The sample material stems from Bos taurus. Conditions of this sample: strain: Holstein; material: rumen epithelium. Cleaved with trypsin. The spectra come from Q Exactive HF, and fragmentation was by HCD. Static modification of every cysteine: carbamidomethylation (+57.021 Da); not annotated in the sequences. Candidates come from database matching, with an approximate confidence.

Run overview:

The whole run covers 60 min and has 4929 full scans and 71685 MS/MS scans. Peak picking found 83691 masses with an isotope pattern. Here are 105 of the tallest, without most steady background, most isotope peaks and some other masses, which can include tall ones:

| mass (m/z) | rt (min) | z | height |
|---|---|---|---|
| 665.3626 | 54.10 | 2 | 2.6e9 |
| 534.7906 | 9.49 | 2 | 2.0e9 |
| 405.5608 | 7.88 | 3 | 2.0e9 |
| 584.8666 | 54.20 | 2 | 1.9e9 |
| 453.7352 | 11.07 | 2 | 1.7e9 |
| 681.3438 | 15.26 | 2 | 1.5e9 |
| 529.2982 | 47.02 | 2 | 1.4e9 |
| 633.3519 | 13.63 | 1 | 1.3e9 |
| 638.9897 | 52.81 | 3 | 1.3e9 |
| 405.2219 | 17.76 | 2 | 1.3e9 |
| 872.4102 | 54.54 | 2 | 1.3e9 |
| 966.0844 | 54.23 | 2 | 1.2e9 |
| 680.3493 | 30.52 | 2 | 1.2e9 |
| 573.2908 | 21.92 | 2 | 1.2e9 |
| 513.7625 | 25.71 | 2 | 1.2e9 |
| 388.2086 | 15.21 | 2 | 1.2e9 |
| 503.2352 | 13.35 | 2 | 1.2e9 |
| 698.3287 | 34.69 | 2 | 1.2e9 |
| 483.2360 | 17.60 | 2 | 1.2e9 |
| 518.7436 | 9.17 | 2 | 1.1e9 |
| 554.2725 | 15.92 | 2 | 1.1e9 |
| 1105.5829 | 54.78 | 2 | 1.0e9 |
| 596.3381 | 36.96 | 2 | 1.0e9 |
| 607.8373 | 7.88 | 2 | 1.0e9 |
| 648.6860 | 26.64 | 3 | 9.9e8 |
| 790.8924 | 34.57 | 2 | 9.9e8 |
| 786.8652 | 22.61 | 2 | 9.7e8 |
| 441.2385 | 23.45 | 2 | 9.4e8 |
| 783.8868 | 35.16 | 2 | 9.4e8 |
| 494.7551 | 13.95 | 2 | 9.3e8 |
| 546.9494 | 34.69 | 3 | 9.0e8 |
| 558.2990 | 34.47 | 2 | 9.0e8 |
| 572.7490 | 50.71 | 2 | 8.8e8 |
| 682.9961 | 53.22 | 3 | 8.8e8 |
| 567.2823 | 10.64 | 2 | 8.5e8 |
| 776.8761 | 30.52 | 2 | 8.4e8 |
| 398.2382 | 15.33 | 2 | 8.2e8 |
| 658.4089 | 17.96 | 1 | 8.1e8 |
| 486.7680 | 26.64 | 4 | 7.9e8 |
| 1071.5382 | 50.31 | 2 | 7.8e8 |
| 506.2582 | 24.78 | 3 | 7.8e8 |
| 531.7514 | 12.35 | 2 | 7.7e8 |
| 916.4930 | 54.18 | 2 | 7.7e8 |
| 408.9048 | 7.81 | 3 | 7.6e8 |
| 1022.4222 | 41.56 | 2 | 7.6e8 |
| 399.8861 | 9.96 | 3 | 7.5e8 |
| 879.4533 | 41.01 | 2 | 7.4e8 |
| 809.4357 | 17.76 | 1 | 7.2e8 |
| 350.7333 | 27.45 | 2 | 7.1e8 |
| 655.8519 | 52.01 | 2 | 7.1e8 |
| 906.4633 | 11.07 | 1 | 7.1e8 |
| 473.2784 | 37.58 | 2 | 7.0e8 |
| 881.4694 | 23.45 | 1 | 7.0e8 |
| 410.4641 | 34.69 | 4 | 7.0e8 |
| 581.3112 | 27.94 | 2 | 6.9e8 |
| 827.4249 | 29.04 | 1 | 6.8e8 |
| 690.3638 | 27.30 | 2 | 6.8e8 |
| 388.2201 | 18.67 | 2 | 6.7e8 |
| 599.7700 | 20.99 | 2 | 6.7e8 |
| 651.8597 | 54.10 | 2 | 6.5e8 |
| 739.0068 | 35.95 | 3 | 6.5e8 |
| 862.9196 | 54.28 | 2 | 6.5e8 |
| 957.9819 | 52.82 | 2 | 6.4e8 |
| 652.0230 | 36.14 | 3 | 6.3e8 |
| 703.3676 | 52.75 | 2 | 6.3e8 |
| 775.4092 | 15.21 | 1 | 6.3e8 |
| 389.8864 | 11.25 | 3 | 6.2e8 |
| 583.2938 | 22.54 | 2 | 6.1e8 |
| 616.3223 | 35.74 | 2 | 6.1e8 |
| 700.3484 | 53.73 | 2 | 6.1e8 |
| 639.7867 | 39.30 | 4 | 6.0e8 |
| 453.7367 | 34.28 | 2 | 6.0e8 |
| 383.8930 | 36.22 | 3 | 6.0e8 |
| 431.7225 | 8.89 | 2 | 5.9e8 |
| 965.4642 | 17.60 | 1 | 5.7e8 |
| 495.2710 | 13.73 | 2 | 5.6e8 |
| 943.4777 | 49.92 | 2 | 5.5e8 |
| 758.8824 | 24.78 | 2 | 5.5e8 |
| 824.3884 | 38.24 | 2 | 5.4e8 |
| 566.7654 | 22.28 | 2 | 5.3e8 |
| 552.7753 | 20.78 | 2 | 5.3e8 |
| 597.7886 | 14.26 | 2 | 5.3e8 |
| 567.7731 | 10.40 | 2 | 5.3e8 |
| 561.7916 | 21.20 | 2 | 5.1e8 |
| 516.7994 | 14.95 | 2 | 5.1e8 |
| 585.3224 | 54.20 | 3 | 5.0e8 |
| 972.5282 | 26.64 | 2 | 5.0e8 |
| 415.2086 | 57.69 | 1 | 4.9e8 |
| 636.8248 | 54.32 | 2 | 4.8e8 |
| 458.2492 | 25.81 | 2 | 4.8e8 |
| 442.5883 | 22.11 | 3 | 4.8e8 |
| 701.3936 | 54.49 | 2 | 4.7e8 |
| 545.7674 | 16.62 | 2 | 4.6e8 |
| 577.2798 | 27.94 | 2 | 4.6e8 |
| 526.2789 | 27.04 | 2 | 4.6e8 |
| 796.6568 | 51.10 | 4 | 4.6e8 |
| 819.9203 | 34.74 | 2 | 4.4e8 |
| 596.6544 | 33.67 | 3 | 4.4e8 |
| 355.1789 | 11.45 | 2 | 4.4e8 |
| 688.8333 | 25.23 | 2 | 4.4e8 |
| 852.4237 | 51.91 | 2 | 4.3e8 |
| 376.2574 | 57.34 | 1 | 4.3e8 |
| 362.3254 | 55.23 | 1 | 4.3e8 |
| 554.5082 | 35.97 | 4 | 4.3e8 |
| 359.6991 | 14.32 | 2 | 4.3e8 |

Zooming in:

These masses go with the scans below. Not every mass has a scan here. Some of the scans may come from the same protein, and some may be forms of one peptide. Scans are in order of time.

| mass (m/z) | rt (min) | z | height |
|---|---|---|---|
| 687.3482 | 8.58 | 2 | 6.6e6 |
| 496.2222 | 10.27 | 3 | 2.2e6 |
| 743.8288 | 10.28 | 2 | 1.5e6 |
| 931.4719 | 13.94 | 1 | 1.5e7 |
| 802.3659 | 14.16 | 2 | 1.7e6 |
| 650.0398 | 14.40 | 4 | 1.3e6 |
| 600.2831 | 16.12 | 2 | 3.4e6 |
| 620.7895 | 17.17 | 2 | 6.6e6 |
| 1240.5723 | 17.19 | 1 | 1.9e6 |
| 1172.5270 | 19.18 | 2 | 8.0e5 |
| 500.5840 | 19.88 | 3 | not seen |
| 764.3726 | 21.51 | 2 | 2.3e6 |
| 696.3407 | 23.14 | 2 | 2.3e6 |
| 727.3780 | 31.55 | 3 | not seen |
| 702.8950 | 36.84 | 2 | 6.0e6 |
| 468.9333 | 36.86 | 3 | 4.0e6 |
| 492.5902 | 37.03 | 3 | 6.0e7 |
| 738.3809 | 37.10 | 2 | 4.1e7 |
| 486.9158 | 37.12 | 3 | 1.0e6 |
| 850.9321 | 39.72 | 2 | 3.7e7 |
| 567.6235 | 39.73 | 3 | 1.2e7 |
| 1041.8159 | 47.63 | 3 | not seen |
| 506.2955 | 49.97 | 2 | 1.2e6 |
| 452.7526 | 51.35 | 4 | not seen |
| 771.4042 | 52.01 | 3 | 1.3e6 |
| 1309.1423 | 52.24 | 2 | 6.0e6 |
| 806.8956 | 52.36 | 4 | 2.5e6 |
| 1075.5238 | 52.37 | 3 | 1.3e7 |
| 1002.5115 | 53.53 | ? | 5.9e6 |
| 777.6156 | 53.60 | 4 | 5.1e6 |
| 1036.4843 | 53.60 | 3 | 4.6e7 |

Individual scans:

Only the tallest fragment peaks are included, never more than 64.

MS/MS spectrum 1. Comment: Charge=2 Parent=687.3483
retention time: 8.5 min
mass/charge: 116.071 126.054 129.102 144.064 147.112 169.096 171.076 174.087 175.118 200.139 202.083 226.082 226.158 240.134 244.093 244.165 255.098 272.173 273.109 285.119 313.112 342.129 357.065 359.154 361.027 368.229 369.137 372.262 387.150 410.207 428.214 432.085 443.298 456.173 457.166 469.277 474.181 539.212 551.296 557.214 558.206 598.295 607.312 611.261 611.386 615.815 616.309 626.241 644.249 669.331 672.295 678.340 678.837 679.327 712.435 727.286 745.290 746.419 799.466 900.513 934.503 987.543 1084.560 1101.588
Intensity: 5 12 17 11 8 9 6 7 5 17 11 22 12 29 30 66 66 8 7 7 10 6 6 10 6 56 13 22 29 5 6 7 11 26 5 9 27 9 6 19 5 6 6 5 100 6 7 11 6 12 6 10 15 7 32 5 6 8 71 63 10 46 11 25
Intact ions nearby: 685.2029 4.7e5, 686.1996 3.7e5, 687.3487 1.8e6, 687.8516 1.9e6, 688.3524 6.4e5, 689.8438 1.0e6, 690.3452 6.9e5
Best match: [Acetyl]-TENSTSTPAAKPK
Conf.: confident
Peak identities: {"116.071": "a1+", "129.102": "y1-H2O+", "144.064": "b1+", "147.112": "y1+", "169.096": "int(PA)", "174.087": "int(NS-CO)", "200.139": "int(AK)", "202.083": "int(NS)", "226.082": "int(EN-H2O)", "240.134": "int(PAA)", "244.093": "int(EN)", "244.165": "y2+", "255.098": "b2-H2O+", "273.109": "b2+", "359.154": "a3+", "368.229": "int(PAAK)", "369.137": "b3-H2O+", "372.262": "y3+", "387.150": "b3+", "443.298": "y4+", "456.173": "b4-H2O+", "474.181": "b4+", "551.296": "y11++", "557.214": "b5-H2O+", "558.206": "b5-NH3+", "607.312": "y12-NH3++", "611.386": "y6+", "615.815": "y12++", "644.249": "b6-H2O+", "678.340": "precursor-H2O++", "678.837": "precursor-NH3++", "712.435": "y7+", "745.290": "b7-H2O+", "799.466": "y8+", "900.513": "y9+", "987.543": "y10+", "1084.560": "y11-NH3+", "1101.588": "y11+"}

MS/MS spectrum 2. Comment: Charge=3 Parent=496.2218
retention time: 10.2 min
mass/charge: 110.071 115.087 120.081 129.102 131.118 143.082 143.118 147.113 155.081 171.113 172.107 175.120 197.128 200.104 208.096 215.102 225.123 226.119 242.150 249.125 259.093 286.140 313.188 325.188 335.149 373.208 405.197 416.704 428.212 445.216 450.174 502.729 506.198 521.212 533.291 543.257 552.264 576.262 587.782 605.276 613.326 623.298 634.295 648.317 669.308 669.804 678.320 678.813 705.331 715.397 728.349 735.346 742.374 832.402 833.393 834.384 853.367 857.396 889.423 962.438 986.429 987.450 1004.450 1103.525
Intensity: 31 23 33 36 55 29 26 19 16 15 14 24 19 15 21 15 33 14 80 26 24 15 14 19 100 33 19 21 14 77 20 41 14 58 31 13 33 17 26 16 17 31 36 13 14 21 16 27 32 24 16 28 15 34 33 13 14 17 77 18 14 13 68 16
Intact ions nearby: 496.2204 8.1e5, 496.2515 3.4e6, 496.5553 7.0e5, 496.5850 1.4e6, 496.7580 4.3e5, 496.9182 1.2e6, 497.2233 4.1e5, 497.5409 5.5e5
Best match: MQQHEQALADCR
Conf.: confident
Peak identities: {"110.071": "H immonium", "175.120": "y1+", "313.188": "int(QAL)", "335.149": "y2+", "450.174": "y3+", "521.212": "y4+", "605.276": "y10-H2O++", "634.295": "y5+", "669.308": "y11-H2O++", "669.804": "y11-NH3++", "678.320": "y11++", "705.331": "y6+", "833.393": "y7+", "853.367": "b7+", "962.438": "y8+"}

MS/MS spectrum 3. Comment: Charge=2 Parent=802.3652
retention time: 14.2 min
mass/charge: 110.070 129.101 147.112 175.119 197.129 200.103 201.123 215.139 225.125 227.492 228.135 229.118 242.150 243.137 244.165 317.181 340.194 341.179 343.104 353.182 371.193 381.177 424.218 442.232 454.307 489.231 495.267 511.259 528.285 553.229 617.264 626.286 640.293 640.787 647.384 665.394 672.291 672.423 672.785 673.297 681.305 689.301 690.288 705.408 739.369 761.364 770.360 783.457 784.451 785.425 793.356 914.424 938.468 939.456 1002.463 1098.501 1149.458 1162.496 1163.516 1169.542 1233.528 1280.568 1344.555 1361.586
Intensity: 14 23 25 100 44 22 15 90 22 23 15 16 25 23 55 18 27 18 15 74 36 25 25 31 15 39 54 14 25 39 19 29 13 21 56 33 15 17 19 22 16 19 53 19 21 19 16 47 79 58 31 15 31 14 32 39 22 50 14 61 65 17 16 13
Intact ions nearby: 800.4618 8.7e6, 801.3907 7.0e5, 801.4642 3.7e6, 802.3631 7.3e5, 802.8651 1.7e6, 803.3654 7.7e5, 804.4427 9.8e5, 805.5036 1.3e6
Best match: ELQACAQLHGN[Deamidated]SM[Oxidation]K
Conf.: fairly confident
Peak identities: {"110.070": "H immonium", "129.101": "y1-H2O+", "147.112": "y1+", "215.139": "a2+", "225.125": "b2-H2O+", "243.137": "b2+", "317.181": "y3-CH4SO+", "353.182": "b3-H2O+", "371.193": "b3+", "381.177": "y3+", "424.218": "b4-H2O+", "442.232": "b4+", "489.231": "y5-CH4SO+", "553.229": "y5+", "617.264": "y11++", "626.286": "y6-CH4SO+", "672.291": "y12-H2O++", "672.785": "y12-NH3++", "673.297": "b6+", "681.305": "y12++", "690.288": "y6+", "739.369": "y7-CH4SO+", "770.360": "precursor-CH4SO++", "793.356": "precursor-H2O++", "914.424": "b8+", "938.468": "y9-CH4SO+", "1002.463": "y9+", "1098.501": "y10-CH4SO+", "1162.496": "y10+", "1169.542": "y11-CH4SO+", "1233.528": "y11+", "1344.555": "y12-NH3+", "1361.586": "y12+"}

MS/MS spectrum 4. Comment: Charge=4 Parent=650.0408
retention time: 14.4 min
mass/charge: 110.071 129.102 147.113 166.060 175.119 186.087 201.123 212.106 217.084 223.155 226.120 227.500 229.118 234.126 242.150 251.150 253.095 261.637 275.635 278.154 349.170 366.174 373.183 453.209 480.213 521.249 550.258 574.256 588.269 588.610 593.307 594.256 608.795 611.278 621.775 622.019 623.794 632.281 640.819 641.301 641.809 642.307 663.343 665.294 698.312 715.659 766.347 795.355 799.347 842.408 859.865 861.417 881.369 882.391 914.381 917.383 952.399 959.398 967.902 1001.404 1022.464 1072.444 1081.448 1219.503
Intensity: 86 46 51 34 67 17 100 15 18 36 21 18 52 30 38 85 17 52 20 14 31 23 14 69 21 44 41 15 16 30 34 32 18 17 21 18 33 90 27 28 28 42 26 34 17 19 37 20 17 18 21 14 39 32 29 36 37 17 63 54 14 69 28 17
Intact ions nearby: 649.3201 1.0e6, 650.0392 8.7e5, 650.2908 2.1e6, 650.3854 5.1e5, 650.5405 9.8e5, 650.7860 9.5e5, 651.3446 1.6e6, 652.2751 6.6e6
Best match: LHDSPLTDENKEHEADTANMSDK
Conf.: confident
Peak identities: {"110.071": "H immonium", "129.102": "y1-H2O+", "147.113": "y1+", "186.087": "int(AN)", "217.084": "int(TD)", "223.155": "a2+", "251.150": "b2+", "253.095": "int(HD)", "275.635": "b5++", "349.170": "y3+", "366.174": "b3+", "453.209": "b4+", "480.213": "y4+", "550.258": "b5+", "594.256": "y5+", "611.278": "b16+++", "621.775": "y22++++", "663.343": "b6+", "665.294": "y6+", "715.659": "y19+++", "766.347": "y7+", "795.355": "y14++", "859.865": "y15++", "861.417": "b8-H2O+", "881.369": "y8+", "917.383": "y16++", "952.399": "y9+", "959.398": "y17-NH3++", "967.902": "y17++", "1081.448": "y10+"}

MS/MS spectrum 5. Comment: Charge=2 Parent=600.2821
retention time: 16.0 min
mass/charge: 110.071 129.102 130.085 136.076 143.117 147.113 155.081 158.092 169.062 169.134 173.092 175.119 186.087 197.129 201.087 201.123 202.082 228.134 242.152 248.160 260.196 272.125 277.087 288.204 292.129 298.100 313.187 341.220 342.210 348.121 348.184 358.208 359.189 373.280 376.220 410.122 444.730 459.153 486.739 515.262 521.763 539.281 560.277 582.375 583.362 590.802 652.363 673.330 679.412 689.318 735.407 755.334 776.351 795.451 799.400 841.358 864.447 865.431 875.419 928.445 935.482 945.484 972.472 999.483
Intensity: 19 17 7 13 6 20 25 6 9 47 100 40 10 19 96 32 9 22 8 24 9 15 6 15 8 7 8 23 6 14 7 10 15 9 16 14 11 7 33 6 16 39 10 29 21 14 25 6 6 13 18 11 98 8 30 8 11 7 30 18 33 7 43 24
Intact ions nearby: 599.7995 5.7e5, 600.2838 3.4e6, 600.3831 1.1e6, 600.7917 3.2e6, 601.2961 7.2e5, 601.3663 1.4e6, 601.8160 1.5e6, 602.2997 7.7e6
Best match: AEAEM[Oxidation]LYQTK
Conf.: confident
Peak identities: {"129.102": "y1-H2O+", "130.085": "y1-NH3+", "136.076": "Y immonium", "147.113": "y1+", "173.092": "a2+", "201.087": "b2+", "248.160": "y2+", "272.125": "b3+", "348.121": "int(AEM[Oxidation])", "358.208": "y3-H2O+", "359.189": "y3-NH3+", "376.220": "y3+", "539.281": "y4+", "652.363": "y5+", "735.407": "y6-CH4SO+", "799.400": "y6+", "864.447": "y7-CH4SO+", "928.445": "y7+", "935.482": "y8-CH4SO+", "999.483": "y8+"}

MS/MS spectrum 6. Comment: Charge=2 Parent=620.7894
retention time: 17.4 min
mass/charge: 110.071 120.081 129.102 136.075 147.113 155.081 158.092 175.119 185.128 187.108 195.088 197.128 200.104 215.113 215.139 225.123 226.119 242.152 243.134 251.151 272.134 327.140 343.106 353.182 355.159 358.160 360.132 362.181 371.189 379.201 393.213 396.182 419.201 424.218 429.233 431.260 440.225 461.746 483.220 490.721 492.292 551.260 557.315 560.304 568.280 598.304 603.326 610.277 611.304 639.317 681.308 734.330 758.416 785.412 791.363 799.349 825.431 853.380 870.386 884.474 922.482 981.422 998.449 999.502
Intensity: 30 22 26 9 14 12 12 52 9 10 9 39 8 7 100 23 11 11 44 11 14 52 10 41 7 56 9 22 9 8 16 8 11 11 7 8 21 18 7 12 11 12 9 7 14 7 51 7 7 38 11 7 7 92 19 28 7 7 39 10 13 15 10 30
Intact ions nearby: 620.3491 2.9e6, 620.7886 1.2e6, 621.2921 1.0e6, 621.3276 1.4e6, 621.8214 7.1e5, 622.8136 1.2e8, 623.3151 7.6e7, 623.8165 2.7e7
Compared with scan 3, the neutral mass is about 363.15 Da lighter. Recurring here: scan 3's b2+ and b3+. Shifted by that mass: scan 3's y6+ to 327.140 (y3+ here), y9+ to 639.317 (y6+ here), y10+ to 799.349 (y7+ here), y11+ to 870.386 (y8+ here), y12+ to 998.449 (y9+ here).
Best match: ELQACAQLHGN
Conf.: confident
Peak identities: {"110.071": "H immonium", "215.139": "a2+", "225.123": "b2-H2O+", "243.134": "b2+", "327.140": "y3+", "353.182": "b3-H2O+", "360.132": "int(QAC)", "371.189": "b3+", "424.218": "b4-H2O+", "440.225": "y4+", "551.260": "y5-NH3+", "568.280": "y5+", "639.317": "y6+", "799.349": "y7+", "870.386": "y8+", "981.422": "y9-NH3+", "998.449": "y9+"}

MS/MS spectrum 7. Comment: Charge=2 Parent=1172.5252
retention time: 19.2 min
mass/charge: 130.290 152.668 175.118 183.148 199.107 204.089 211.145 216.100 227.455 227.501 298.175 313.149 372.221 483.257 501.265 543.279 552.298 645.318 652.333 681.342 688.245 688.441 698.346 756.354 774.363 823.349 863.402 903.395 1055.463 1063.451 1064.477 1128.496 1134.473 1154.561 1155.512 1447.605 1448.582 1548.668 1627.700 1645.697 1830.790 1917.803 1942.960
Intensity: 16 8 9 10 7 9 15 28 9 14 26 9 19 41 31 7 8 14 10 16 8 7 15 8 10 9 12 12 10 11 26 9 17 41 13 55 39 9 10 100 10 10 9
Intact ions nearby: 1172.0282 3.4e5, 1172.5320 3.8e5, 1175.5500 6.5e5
Best match: SQPLSGQPTPTDACEEGSPQEK as its M+1 isotope
Conf.: confident
Peak identities: {"183.148": "int(PL-CO)", "199.107": "int(PT)", "211.145": "int(PL)", "216.100": "b2+", "298.175": "int(PLS)", "313.149": "b3+", "483.257": "y4-H2O+", "501.265": "y4+", "645.318": "y6+", "698.346": "b7+", "756.354": "y7-H2O+", "774.363": "y7+", "823.349": "y15++", "903.395": "y8+", "1055.463": "y20-H2O++", "1063.451": "y9+", "1064.477": "y20++", "1128.496": "y21++", "1134.473": "y10+", "1447.605": "y13+", "1548.668": "y14+", "1627.700": "y15-H2O+", "1645.697": "y15+", "1830.790": "y17+", "1917.803": "y18+"}

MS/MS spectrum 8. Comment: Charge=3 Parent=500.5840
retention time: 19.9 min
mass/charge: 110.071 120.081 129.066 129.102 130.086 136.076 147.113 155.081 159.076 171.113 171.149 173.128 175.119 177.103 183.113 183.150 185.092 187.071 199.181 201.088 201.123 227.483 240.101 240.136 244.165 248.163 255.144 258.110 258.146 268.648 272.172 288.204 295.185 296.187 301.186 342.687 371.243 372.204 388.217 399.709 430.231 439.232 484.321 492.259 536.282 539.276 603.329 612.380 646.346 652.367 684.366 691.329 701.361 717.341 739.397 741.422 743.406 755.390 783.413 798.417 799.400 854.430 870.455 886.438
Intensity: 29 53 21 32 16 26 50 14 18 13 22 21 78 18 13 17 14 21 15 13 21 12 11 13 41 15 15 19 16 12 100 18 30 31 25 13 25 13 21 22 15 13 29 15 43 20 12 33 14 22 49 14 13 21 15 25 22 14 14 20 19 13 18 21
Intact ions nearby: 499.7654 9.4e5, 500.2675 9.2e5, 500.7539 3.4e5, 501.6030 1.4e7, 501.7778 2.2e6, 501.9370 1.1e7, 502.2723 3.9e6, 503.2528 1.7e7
Compared with scan 5, the neutral mass is about 300.18 Da heavier. Recurring here: scan 5's y1+, y2+, y4+ and y5+.
Best match: TSKAEAEMLYQTK
Conf.: fairly confident
Peak identities: {"129.102": "y1-H2O+", "130.086": "y1-NH3+", "136.076": "Y immonium", "147.113": "y1+", "248.163": "y2+", "388.217": "b4+", "539.276": "y4+", "652.367": "y5+", "691.329": "y12-NH3++", "717.341": "b7+", "783.413": "y6+"}

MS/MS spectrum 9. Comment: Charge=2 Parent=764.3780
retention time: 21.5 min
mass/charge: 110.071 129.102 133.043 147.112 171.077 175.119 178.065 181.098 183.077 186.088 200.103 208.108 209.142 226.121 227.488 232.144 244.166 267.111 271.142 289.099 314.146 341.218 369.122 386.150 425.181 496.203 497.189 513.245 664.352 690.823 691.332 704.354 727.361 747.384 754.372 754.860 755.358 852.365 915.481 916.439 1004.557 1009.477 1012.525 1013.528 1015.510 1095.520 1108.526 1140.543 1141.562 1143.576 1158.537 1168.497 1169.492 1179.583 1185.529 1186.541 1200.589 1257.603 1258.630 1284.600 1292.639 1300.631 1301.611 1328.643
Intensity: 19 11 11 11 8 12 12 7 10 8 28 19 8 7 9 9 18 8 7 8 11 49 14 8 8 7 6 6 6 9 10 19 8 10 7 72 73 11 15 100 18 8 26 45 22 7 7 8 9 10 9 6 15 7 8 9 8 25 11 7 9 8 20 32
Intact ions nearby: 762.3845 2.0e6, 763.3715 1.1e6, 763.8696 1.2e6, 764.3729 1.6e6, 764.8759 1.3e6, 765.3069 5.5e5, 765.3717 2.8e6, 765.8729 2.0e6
Best match: AQAGGGAVPDTELEGR
Conf.: confident
Peak identities: {"175.119": "y1+", "183.077": "b2-NH3+", "186.088": "int(AGG)", "200.103": "b2+", "232.144": "y2+", "271.142": "b3+", "314.146": "int(QAGG)", "425.181": "b6-NH3+", "513.245": "b7+", "704.354": "y6+", "755.358": "precursor-H2O++", "916.439": "y8+", "1015.510": "y9+", "1143.576": "y11+", "1200.589": "y12+", "1257.603": "y13+", "1328.643": "y14+"}

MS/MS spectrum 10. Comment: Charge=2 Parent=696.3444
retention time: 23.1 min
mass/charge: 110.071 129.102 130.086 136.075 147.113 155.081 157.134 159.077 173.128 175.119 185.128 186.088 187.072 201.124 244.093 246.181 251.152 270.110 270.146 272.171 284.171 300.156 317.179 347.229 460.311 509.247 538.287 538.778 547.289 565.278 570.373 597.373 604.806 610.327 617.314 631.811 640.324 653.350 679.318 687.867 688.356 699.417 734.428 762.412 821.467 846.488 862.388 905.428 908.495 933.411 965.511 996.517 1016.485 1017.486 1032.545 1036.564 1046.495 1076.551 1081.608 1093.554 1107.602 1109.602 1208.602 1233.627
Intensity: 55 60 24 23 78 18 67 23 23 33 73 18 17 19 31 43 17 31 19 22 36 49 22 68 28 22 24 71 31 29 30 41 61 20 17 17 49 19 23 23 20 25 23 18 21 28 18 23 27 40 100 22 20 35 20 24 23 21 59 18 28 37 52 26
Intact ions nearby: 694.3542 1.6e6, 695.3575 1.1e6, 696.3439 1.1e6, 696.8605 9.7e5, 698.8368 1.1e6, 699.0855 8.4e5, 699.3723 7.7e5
Best match: SAGGSDAFEGLKPR
Conf.: fairly confident
Peak identities: {"159.077": "b2+", "175.119": "y1+", "272.171": "y2+", "570.373": "y5+", "617.314": "y12++", "699.417": "y6+", "846.488": "y7+", "1032.545": "y9+", "1233.627": "y12+"}

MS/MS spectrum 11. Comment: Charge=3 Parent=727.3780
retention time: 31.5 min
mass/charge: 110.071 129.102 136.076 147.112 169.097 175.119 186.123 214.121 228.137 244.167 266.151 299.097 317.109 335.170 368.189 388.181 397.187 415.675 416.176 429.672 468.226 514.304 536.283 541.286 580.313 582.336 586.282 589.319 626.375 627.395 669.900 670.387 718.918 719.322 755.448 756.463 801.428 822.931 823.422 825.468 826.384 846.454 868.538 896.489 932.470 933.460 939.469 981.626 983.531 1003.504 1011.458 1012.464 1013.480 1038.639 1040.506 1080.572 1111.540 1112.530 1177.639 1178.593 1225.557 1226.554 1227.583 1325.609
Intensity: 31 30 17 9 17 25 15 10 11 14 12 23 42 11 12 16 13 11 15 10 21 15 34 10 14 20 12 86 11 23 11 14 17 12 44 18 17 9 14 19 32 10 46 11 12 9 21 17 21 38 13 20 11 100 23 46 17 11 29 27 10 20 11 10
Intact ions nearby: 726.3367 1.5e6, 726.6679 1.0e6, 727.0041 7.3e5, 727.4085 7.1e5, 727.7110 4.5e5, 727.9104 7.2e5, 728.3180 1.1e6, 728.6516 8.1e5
Best match: PAPAAQPPAMAPPSAVGSPAAAPR
Conf.: confident
Peak identities: {"169.097": "b2+", "175.119": "y1+", "214.121": "int(AAA)", "228.137": "int(AVG)", "266.151": "b3+", "468.226": "int(PPAMA)", "536.283": "b6+", "580.313": "y13-H2O++", "582.336": "y6+", "589.319": "y13++", "801.428": "b9+", "822.931": "y18++", "825.468": "y9+", "896.489": "y10+", "932.470": "b10+", "983.531": "y11+", "1003.504": "b11+", "1080.572": "y12+", "1177.639": "y13+"}

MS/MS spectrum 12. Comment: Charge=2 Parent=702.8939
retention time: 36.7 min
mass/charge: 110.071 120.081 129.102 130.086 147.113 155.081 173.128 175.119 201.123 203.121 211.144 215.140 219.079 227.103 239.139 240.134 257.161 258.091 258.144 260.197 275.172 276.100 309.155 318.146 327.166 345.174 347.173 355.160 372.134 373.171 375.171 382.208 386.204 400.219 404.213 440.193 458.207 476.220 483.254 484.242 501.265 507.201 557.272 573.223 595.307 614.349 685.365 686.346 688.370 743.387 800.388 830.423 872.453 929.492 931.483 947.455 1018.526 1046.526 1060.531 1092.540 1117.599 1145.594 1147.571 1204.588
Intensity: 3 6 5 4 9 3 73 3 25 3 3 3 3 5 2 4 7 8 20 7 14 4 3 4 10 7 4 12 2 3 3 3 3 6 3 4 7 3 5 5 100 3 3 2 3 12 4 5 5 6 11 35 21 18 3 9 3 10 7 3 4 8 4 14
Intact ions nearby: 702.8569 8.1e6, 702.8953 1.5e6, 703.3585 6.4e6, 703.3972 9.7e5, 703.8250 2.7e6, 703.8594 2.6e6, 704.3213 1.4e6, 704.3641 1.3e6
Best match: RATLENDFVVLK
Conf.: fairly confident
Peak identities: {"120.081": "F immonium", "129.102": "y1-H2O+", "130.086": "y1-NH3+", "147.113": "y1+", "260.197": "y2+", "685.365": "b6+", "800.388": "b7+", "947.455": "b8+", "1018.526": "a9+", "1046.526": "b9+", "1117.599": "a10+", "1145.594": "b10+"}
Looks chimeric with: CGPGYPSPLEAMK, charge 2, m/z 703.82; its peaks: b4+ 372.134, y6+ 688.370, y8+ 872.453, y10+ 1092.540

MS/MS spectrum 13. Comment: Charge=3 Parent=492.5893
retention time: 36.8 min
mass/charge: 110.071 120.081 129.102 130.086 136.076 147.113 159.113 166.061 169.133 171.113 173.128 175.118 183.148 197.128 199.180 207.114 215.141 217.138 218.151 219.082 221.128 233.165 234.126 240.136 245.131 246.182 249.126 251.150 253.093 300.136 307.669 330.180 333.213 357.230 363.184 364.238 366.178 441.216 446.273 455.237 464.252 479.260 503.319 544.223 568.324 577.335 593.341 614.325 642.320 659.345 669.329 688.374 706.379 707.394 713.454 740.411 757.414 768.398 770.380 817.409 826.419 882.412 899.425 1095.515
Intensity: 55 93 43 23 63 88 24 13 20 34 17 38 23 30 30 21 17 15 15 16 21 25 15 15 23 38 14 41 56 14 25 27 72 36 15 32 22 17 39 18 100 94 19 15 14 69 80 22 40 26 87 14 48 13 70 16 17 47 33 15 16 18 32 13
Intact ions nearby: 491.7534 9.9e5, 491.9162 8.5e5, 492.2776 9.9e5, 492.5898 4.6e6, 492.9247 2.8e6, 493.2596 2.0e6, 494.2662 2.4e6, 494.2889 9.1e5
Best match: LLHDYQELMSVK
Conf.: fairly confident
Peak identities: {"110.071": "H immonium", "129.102": "y1-H2O+", "130.086": "y1-NH3+", "136.076": "Y immonium", "147.113": "y1+", "199.180": "a2+", "217.138": "int(LM-CO)", "240.136": "b4++", "245.131": "int(LM)", "246.182": "y2+", "251.150": "int(LH)", "253.093": "int(HD)", "333.213": "y3+", "364.238": "b3+", "366.178": "int(LHD)", "441.216": "b7-H2O++", "464.252": "y4+", "479.260": "b4+", "577.335": "y5+", "614.325": "a5+", "642.320": "b5+", "688.374": "y6-H2O+", "706.379": "y6+", "770.380": "b6+", "817.409": "y7-NH3+", "882.412": "b7-NH3+", "899.425": "b7+", "1095.515": "y9-NH3+"}

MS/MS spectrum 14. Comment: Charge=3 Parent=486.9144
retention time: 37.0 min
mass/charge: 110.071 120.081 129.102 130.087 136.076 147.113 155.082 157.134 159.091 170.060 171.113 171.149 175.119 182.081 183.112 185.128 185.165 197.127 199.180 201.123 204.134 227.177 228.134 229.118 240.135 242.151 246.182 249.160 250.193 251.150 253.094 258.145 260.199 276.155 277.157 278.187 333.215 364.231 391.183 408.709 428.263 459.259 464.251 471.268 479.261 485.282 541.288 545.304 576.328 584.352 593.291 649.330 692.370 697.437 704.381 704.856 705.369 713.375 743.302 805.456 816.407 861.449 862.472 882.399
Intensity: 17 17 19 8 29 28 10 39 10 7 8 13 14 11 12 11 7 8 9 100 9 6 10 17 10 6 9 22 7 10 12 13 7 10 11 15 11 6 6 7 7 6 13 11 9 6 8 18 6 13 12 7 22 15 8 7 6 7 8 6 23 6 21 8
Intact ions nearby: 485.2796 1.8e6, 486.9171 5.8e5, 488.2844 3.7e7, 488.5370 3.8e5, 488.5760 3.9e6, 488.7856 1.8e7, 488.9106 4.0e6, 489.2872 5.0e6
Compared with scan 13, this peptide measures about 17.02 Da lighter. Shared peaks include that scan's b3+, b4+, b4++, y1+, y2+, y3+ and y4+. Shifted by that mass: scan 13's b7+ to 882.399.
Best match: LLHDYQ[Ammonia-loss]ELMSVK
Conf.: leaning
Peak identities: {"110.071": "H immonium", "129.102": "y1-H2O+", "130.087": "y1-NH3+", "136.076": "Y immonium", "147.113": "y1+", "199.180": "a2+", "227.177": "b2+", "240.135": "b4++", "246.182": "y2+", "333.215": "y3+", "364.231": "b3+", "464.251": "y4+", "479.261": "b4+", "882.399": "b7+"}

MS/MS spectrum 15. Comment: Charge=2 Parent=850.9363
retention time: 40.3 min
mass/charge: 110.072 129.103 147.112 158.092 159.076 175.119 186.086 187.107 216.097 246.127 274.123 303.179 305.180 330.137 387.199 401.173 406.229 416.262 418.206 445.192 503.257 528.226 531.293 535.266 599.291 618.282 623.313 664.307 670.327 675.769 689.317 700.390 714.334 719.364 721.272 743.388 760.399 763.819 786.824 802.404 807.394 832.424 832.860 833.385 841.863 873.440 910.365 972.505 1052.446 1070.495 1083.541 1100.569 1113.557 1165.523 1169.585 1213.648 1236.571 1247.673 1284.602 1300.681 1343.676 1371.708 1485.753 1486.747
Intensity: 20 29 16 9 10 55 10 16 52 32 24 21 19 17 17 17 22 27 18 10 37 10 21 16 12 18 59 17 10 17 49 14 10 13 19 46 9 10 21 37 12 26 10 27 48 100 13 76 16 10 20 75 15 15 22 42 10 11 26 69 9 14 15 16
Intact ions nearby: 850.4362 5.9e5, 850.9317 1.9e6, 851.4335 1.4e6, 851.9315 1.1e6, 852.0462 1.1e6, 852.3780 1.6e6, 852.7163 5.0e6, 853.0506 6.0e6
Best match: SQNASLQVAIADAEQR
Conf.: confident
Peak identities: {"158.092": "y1-NH3+", "159.076": "int(AS)", "175.119": "y1+", "186.086": "int(NA)", "216.097": "b2+", "303.179": "y2+", "330.137": "b3+", "401.173": "b4+", "503.257": "y4+", "618.282": "y5+", "689.317": "y6+", "743.388": "y14++", "802.404": "y7+", "873.440": "y8+", "972.505": "y9+", "1083.541": "y10-NH3+", "1100.569": "y10+", "1213.648": "y11+", "1300.681": "y12+", "1371.708": "y13+", "1485.753": "y14+", "1486.747": "y14+ M+1"}

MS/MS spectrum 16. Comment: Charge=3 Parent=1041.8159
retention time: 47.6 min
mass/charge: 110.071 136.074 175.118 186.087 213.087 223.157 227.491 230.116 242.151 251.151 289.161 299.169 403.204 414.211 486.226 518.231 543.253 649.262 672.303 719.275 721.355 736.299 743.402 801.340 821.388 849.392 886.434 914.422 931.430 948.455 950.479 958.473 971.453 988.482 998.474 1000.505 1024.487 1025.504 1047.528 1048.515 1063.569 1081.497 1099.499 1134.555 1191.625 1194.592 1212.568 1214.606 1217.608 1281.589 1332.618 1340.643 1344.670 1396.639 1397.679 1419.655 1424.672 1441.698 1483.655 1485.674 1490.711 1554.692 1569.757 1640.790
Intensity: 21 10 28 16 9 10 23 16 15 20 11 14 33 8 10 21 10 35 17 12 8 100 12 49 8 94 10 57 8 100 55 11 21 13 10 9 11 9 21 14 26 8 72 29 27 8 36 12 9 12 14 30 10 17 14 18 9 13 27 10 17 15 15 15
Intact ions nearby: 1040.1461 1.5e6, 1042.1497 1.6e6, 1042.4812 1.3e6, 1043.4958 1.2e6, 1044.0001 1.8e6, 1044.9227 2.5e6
Best match: HLYEEELGQLQTQASDM[Oxidation]SVVLSMDNNR
Conf.: confident
Peak identities: {"110.071": "H immonium", "136.074": "Y immonium", "175.118": "y1+", "186.087": "int(GQ)", "223.157": "a2+", "230.116": "int(QT)", "242.151": "int(QL)", "251.151": "b2+", "289.161": "y2+", "299.169": "int(LGQ)", "403.204": "y3+", "414.211": "b3+", "486.226": "b8++", "518.231": "y4+", "543.253": "b4+", "649.262": "y5+", "672.303": "b5+", "719.275": "y6-NH3+", "721.355": "b12++", "736.299": "y6+", "801.340": "b6+", "849.392": "y7+", "886.434": "a7+", "914.422": "b7+", "931.430": "y8-NH3+", "948.455": "y8+", "971.453": "b8+", "1047.528": "y9+", "1081.497": "b9-H2O+", "1099.499": "b9+", "1134.555": "y10+", "1194.592": "b21++", "1212.568": "b10+", "1281.589": "y11+", "1332.618": "y12-CH4SO+", "1340.643": "b11+", "1396.639": "y12+", "1419.655": "y13-CH4SO+", "1424.672": "b12-NH3+", "1441.698": "b12+", "1483.655": "y13+", "1554.692": "y14+", "1569.757": "b13+", "1640.790": "b14+"}

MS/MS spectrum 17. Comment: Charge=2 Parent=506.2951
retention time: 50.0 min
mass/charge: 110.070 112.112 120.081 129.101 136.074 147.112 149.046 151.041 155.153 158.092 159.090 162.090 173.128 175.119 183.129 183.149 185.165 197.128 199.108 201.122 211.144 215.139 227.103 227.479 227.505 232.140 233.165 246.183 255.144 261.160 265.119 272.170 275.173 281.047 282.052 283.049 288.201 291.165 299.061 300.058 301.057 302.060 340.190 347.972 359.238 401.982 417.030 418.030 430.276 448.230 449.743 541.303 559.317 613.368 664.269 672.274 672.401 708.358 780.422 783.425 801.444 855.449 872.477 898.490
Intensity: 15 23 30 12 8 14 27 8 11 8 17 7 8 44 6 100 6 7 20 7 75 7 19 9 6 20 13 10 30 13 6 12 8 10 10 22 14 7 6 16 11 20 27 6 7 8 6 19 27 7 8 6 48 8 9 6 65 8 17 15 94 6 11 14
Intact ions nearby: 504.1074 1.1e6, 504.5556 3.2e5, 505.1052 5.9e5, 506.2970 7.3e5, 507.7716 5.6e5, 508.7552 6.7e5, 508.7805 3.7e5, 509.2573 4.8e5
Best match: [Delta:H(2)C(2)]-LAELEAALR
Conf.: fairly confident
Peak identities: {"112.112": "a1+", "158.092": "y1-NH3+", "175.119": "y1+", "183.149": "a2+", "211.144": "b2+", "288.201": "y2+", "340.190": "b3+", "359.238": "y3+", "430.276": "y4+", "541.303": "y5-H2O+", "559.317": "y5+", "672.401": "y6+", "783.425": "y7-H2O+", "801.444": "y7+", "855.449": "y8-NH3+", "872.477": "y8+"}

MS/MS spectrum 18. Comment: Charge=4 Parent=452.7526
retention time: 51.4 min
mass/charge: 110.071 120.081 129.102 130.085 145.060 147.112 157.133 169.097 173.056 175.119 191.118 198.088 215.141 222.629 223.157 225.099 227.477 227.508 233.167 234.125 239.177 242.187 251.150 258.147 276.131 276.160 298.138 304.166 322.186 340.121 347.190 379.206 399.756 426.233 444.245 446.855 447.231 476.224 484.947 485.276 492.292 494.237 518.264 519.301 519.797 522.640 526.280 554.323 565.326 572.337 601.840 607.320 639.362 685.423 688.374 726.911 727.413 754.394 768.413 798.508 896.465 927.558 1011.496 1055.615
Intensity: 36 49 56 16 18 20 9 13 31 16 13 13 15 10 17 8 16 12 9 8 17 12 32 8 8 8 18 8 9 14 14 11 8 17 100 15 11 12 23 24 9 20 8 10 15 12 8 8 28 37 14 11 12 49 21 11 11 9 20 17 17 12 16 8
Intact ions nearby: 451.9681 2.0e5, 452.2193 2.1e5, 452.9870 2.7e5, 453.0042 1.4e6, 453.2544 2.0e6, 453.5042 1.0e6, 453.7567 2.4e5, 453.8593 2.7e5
Best match: NGAIHIFQEIIKPAEK
Conf.: fairly confident
Peak identities: {"110.071": "H immonium", "120.081": "F immonium", "129.102": "y1-H2O+", "130.085": "y1-NH3+", "147.112": "y1+", "169.097": "int(PA)", "222.629": "y4++", "223.157": "int(IH-CO)", "225.099": "b3-H2O+", "242.187": "int(IK)", "251.150": "int(IH)", "258.147": "y2-H2O+", "276.160": "y2+", "298.138": "int(PAE)", "322.186": "int(AIH)", "347.190": "y3+", "379.206": "int(GAIH)", "399.756": "y7++", "426.233": "y4-H2O+", "444.245": "y4+", "476.224": "b5-NH3+", "484.947": "y12+++", "485.276": "y12+++ M+1", "518.264": "int(IFQE)", "519.301": "y9-H2O++", "519.797": "y9-NH3++", "522.640": "y13+++", "526.280": "int(HIFQ)", "554.323": "y5-H2O+", "565.326": "y15+++", "572.337": "y5+", "601.840": "y10++", "685.423": "y6+", "726.911": "y12++", "727.413": "y12++ M+1", "798.508": "y7+", "927.558": "y8+", "1055.615": "y9+"}

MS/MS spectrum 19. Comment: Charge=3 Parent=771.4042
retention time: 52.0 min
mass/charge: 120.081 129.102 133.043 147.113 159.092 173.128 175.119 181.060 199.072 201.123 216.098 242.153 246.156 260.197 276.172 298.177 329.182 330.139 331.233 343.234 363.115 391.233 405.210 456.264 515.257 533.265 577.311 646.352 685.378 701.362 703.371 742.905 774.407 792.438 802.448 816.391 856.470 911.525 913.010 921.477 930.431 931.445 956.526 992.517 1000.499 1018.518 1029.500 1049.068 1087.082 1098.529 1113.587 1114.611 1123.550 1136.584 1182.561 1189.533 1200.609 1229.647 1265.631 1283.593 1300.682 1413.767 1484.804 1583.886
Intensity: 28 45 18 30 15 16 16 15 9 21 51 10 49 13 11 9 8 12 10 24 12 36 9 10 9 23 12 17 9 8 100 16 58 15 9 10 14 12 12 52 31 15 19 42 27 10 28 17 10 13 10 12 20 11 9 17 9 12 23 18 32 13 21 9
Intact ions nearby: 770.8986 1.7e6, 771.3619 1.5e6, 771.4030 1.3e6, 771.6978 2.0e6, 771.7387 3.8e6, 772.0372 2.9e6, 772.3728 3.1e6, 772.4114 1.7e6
Compared with scan 15, the neutral mass is about 611.33 Da heavier. The peaks in common include scan 15's b2+ and b3+. Moved by the same mass, divided by the ion's charge: that scan's y4+ to 1114.611 (y10+ here), y7+ to 1413.767 (y13+ here), y8+ to 1484.804 (y14+ here), y14++ to 1049.068 (y20++ here).
Best match: SQNASLQVAIADAEQRGELALK
Conf.: fairly confident
Peak identities: {"129.102": "y1-H2O+", "147.113": "y1+", "199.072": "b2-NH3+", "216.098": "b2+", "260.197": "y2+", "329.182": "int(SLQ)", "330.139": "b3+", "331.233": "y3+", "742.905": "y14++", "792.438": "y15++", "856.470": "y16++", "913.010": "y17++", "956.526": "y18++", "1049.068": "y20++", "1114.611": "y10+", "1229.647": "y11+", "1300.682": "y12+", "1413.767": "y13+", "1484.804": "y14+"}
Looks chimeric with: KICALDDNVCMAFAGLTADAR, charge 3, m/z 771.36; its peaks: y1+ 175.119, y2+ 246.156, y5+ 533.265, y6+ 646.352, b6+ 701.362, y7+ 703.371, y8+ 774.407, b7+ 816.391, y9+ 921.477, b8+ 930.431, y10+ 992.517, b9+ 1029.500, y11+ 1123.550, b10+ 1189.533, y12+ 1283.593

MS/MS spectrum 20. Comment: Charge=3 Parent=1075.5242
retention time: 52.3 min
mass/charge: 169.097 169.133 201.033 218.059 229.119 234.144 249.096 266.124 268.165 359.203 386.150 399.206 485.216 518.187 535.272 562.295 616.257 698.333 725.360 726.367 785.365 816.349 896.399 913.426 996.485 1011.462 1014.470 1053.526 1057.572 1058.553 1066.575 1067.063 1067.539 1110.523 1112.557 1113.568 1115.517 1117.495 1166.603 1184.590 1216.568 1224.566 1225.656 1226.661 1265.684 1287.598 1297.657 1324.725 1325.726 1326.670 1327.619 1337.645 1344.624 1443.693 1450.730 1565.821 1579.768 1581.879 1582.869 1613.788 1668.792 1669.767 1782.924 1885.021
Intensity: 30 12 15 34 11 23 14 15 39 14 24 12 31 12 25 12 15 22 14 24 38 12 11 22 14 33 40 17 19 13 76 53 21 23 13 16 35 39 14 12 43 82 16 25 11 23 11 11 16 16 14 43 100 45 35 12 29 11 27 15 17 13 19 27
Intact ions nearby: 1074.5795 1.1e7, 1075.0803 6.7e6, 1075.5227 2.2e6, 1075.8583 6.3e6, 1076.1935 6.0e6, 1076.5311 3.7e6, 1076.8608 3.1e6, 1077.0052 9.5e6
Best match: GCPAVMPIDHVYGTLGIVGATTTQSYSDVSK
Conf.: confident
Peak identities: {"218.059": "b2+", "234.144": "y2+", "268.165": "int(PAV)", "386.150": "b4+", "399.206": "int(PAVM)", "485.216": "b5+", "535.272": "y5+", "562.295": "int(PIDHV)", "616.257": "b6+", "698.333": "y6+", "725.360": "int(PIDHVY)", "785.365": "y7+", "896.399": "y8-NH3+", "913.426": "y8+", "1014.470": "y9+", "1115.517": "y10+", "1216.568": "y11+", "1287.598": "y12+", "1344.624": "y13+", "1443.693": "y14+", "1613.788": "y16+", "1668.792": "b16+"}

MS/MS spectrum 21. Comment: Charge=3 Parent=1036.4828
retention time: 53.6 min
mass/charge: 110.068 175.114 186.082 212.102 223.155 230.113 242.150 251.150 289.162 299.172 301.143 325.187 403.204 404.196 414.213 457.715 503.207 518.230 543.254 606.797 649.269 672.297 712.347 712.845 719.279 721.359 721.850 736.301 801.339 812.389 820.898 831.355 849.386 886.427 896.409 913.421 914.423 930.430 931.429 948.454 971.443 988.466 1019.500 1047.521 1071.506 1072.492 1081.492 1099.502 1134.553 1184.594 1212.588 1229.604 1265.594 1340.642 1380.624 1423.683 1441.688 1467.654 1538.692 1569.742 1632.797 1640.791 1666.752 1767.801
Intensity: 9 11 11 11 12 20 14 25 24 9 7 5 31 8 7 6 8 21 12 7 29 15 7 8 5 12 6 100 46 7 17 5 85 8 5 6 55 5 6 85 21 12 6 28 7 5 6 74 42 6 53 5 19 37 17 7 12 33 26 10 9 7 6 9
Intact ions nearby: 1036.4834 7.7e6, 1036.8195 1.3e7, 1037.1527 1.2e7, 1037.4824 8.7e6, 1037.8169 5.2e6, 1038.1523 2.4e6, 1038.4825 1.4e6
Relative to scan 16, the neutral mass is about 16.00 Da lighter. Recurring here: scan 16's y3+, y4+, y5+, y6+, y7+, y8+, y9+ and y10+. Moved by the same mass: scan 16's y11+ to 1265.594, y12+ to 1380.624, y13+ to 1467.654, y14+ to 1538.692.
Best match: HLYEEELGQLQTQASDMSVVLSMDNNR
Conf.: confident
Peak identities: {"212.102": "int(QT-H2O)", "223.155": "a2+", "230.113": "int(QT)", "242.150": "int(QL)", "251.150": "b2+", "289.162": "y2+", "299.172": "int(LGQ)", "403.204": "y3+", "414.213": "b3+", "457.715": "b7++", "518.230": "y4+", "543.254": "b4+", "606.797": "b10++", "649.269": "y5+", "672.297": "b5+", "712.347": "b12-H2O++", "712.845": "b12-H2O++ M+1", "719.279": "y6-NH3+", "736.301": "y6+", "801.339": "b6+", "812.389": "b14-NH3++", "820.898": "b14++", "849.386": "y7+", "886.427": "a7+", "896.409": "b7-H2O+", "913.421": "b16-NH3++", "914.423": "b7+", "931.429": "y8-NH3+", "948.454": "y8+", "971.443": "b8+", "1047.521": "y9+", "1071.506": "a9+", "1081.492": "b9-H2O+", "1099.502": "b9+", "1134.553": "y10+", "1184.594": "a10+", "1212.588": "b10+", "1265.594": "y11+", "1340.642": "b11+", "1380.624": "y12+", "1423.683": "b12-H2O+", "1441.688": "b12+", "1467.654": "y13+", "1538.692": "y14+", "1569.742": "b13+", "1640.791": "b14+", "1666.752": "y15+", "1767.801": "y16+"}

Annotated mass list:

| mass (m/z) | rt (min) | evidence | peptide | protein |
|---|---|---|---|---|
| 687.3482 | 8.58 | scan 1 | [Acetyl]-TENSTSTPAAKPK | H1-0 |
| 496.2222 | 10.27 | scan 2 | MQQHEQALADCR | STUB1 |
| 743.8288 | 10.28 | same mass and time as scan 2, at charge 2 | MQQHEQALADCR | STUB1 |
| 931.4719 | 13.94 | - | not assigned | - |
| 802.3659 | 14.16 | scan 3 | ELQACAQLHGN[Deamidated]SM[Oxidation]K | KRT78 (or a close relative) |
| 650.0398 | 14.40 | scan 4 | LHDSPLTDENKEHEADTANMSDK | NAA15 |
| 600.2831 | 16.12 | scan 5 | AEAEM[Oxidation]LYQTK | KRT78 (or a close relative) |
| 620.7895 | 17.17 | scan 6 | ELQACAQLHGN | KRT78 (or a close relative) |
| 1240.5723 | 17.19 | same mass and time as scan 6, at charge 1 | ELQACAQLHGN | KRT78 (or a close relative) |
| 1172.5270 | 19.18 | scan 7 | SQPLSGQPTPTDACEEGSPQEK as its M+1 isotope | CRYBG1 |
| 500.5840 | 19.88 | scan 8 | TSKAEAEMLYQTK | KRT78 (or a close relative) |
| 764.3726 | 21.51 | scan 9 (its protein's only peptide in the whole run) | AQAGGGAVPDTELEGR | LAMC2 (rests on one peptide) |
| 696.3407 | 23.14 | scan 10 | SAGGSDAFEGLKPR | CRYBG1 |
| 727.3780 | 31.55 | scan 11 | PAPAAQPPAMAPPSAVGSPAAAPR | CHCHD9 |
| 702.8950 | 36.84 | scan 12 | RATLENDFVVLK | KRT78 (or a close relative) |
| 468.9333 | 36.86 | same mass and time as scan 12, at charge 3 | RATLENDFVVLK | KRT78 (or a close relative) |
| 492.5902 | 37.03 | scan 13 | LLHDYQELMSVK | KRT78 (or a close relative) |
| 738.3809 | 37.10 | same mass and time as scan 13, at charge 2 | LLHDYQELMSVK | KRT78 (or a close relative) |
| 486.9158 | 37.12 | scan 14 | LLHDYQ[Ammonia-loss]ELMSVK (uncertain) | KRT78 (or a close relative), if the peptide is right |
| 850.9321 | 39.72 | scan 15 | SQNASLQVAIADAEQR | KRT78 (or a close relative) |
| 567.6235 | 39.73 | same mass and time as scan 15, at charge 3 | SQNASLQVAIADAEQR | KRT78 (or a close relative) |
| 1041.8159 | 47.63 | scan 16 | HLYEEELGQLQTQASDM[Oxidation]SVVLSMDNNR | KRT78 (or a close relative) |
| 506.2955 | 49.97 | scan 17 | [Delta:H(2)C(2)]-LAELEAALR | KRT78 (or a close relative) |
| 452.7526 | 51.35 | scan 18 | NGAIHIFQEIIKPAEK | POSTN |
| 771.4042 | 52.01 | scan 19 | SQNASLQVAIADAEQRGELALK | KRT78 (or a close relative) |
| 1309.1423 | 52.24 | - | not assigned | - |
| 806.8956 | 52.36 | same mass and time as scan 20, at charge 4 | GCPAVMPIDHVYGTLGIVGATTTQSYSDVSK | POSTN |
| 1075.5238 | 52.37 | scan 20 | GCPAVMPIDHVYGTLGIVGATTTQSYSDVSK | POSTN |
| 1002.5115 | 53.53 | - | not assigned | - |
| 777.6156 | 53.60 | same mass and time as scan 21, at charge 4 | HLYEEELGQLQTQASDMSVVLSMDNNR | KRT78 (or a close relative) |
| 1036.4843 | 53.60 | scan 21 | HLYEEELGQLQTQASDMSVVLSMDNNR | KRT78 (or a close relative) |

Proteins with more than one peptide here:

- Scans 3, 5, 6, 8, 12, 13, 15, 16, 17, 19 and 21: 10 peptides of Keratin, type II cytoskeletal 78 (KRT78, A6QNX5). These scans cover residues 202-213, 242-268, 289-301, 304-317, 342-363, 369-377 and 386-397 of its 528 residues. 1 of the peptides could also come from a close relative. Scan 14 may belong here too.
- Scans 7 and 10: 2 peptides of Crystallin beta-gamma domain containing 1 (CRYBG1, A0A3Q1MCW7). These scans cover residues 167-188 and 607-620 of its 2118 residues.
- Scans 18 and 20: 2 peptides of Periostin (POSTN, D1Z308). These scans cover residues 91-121 and 482-497 of its 836 residues.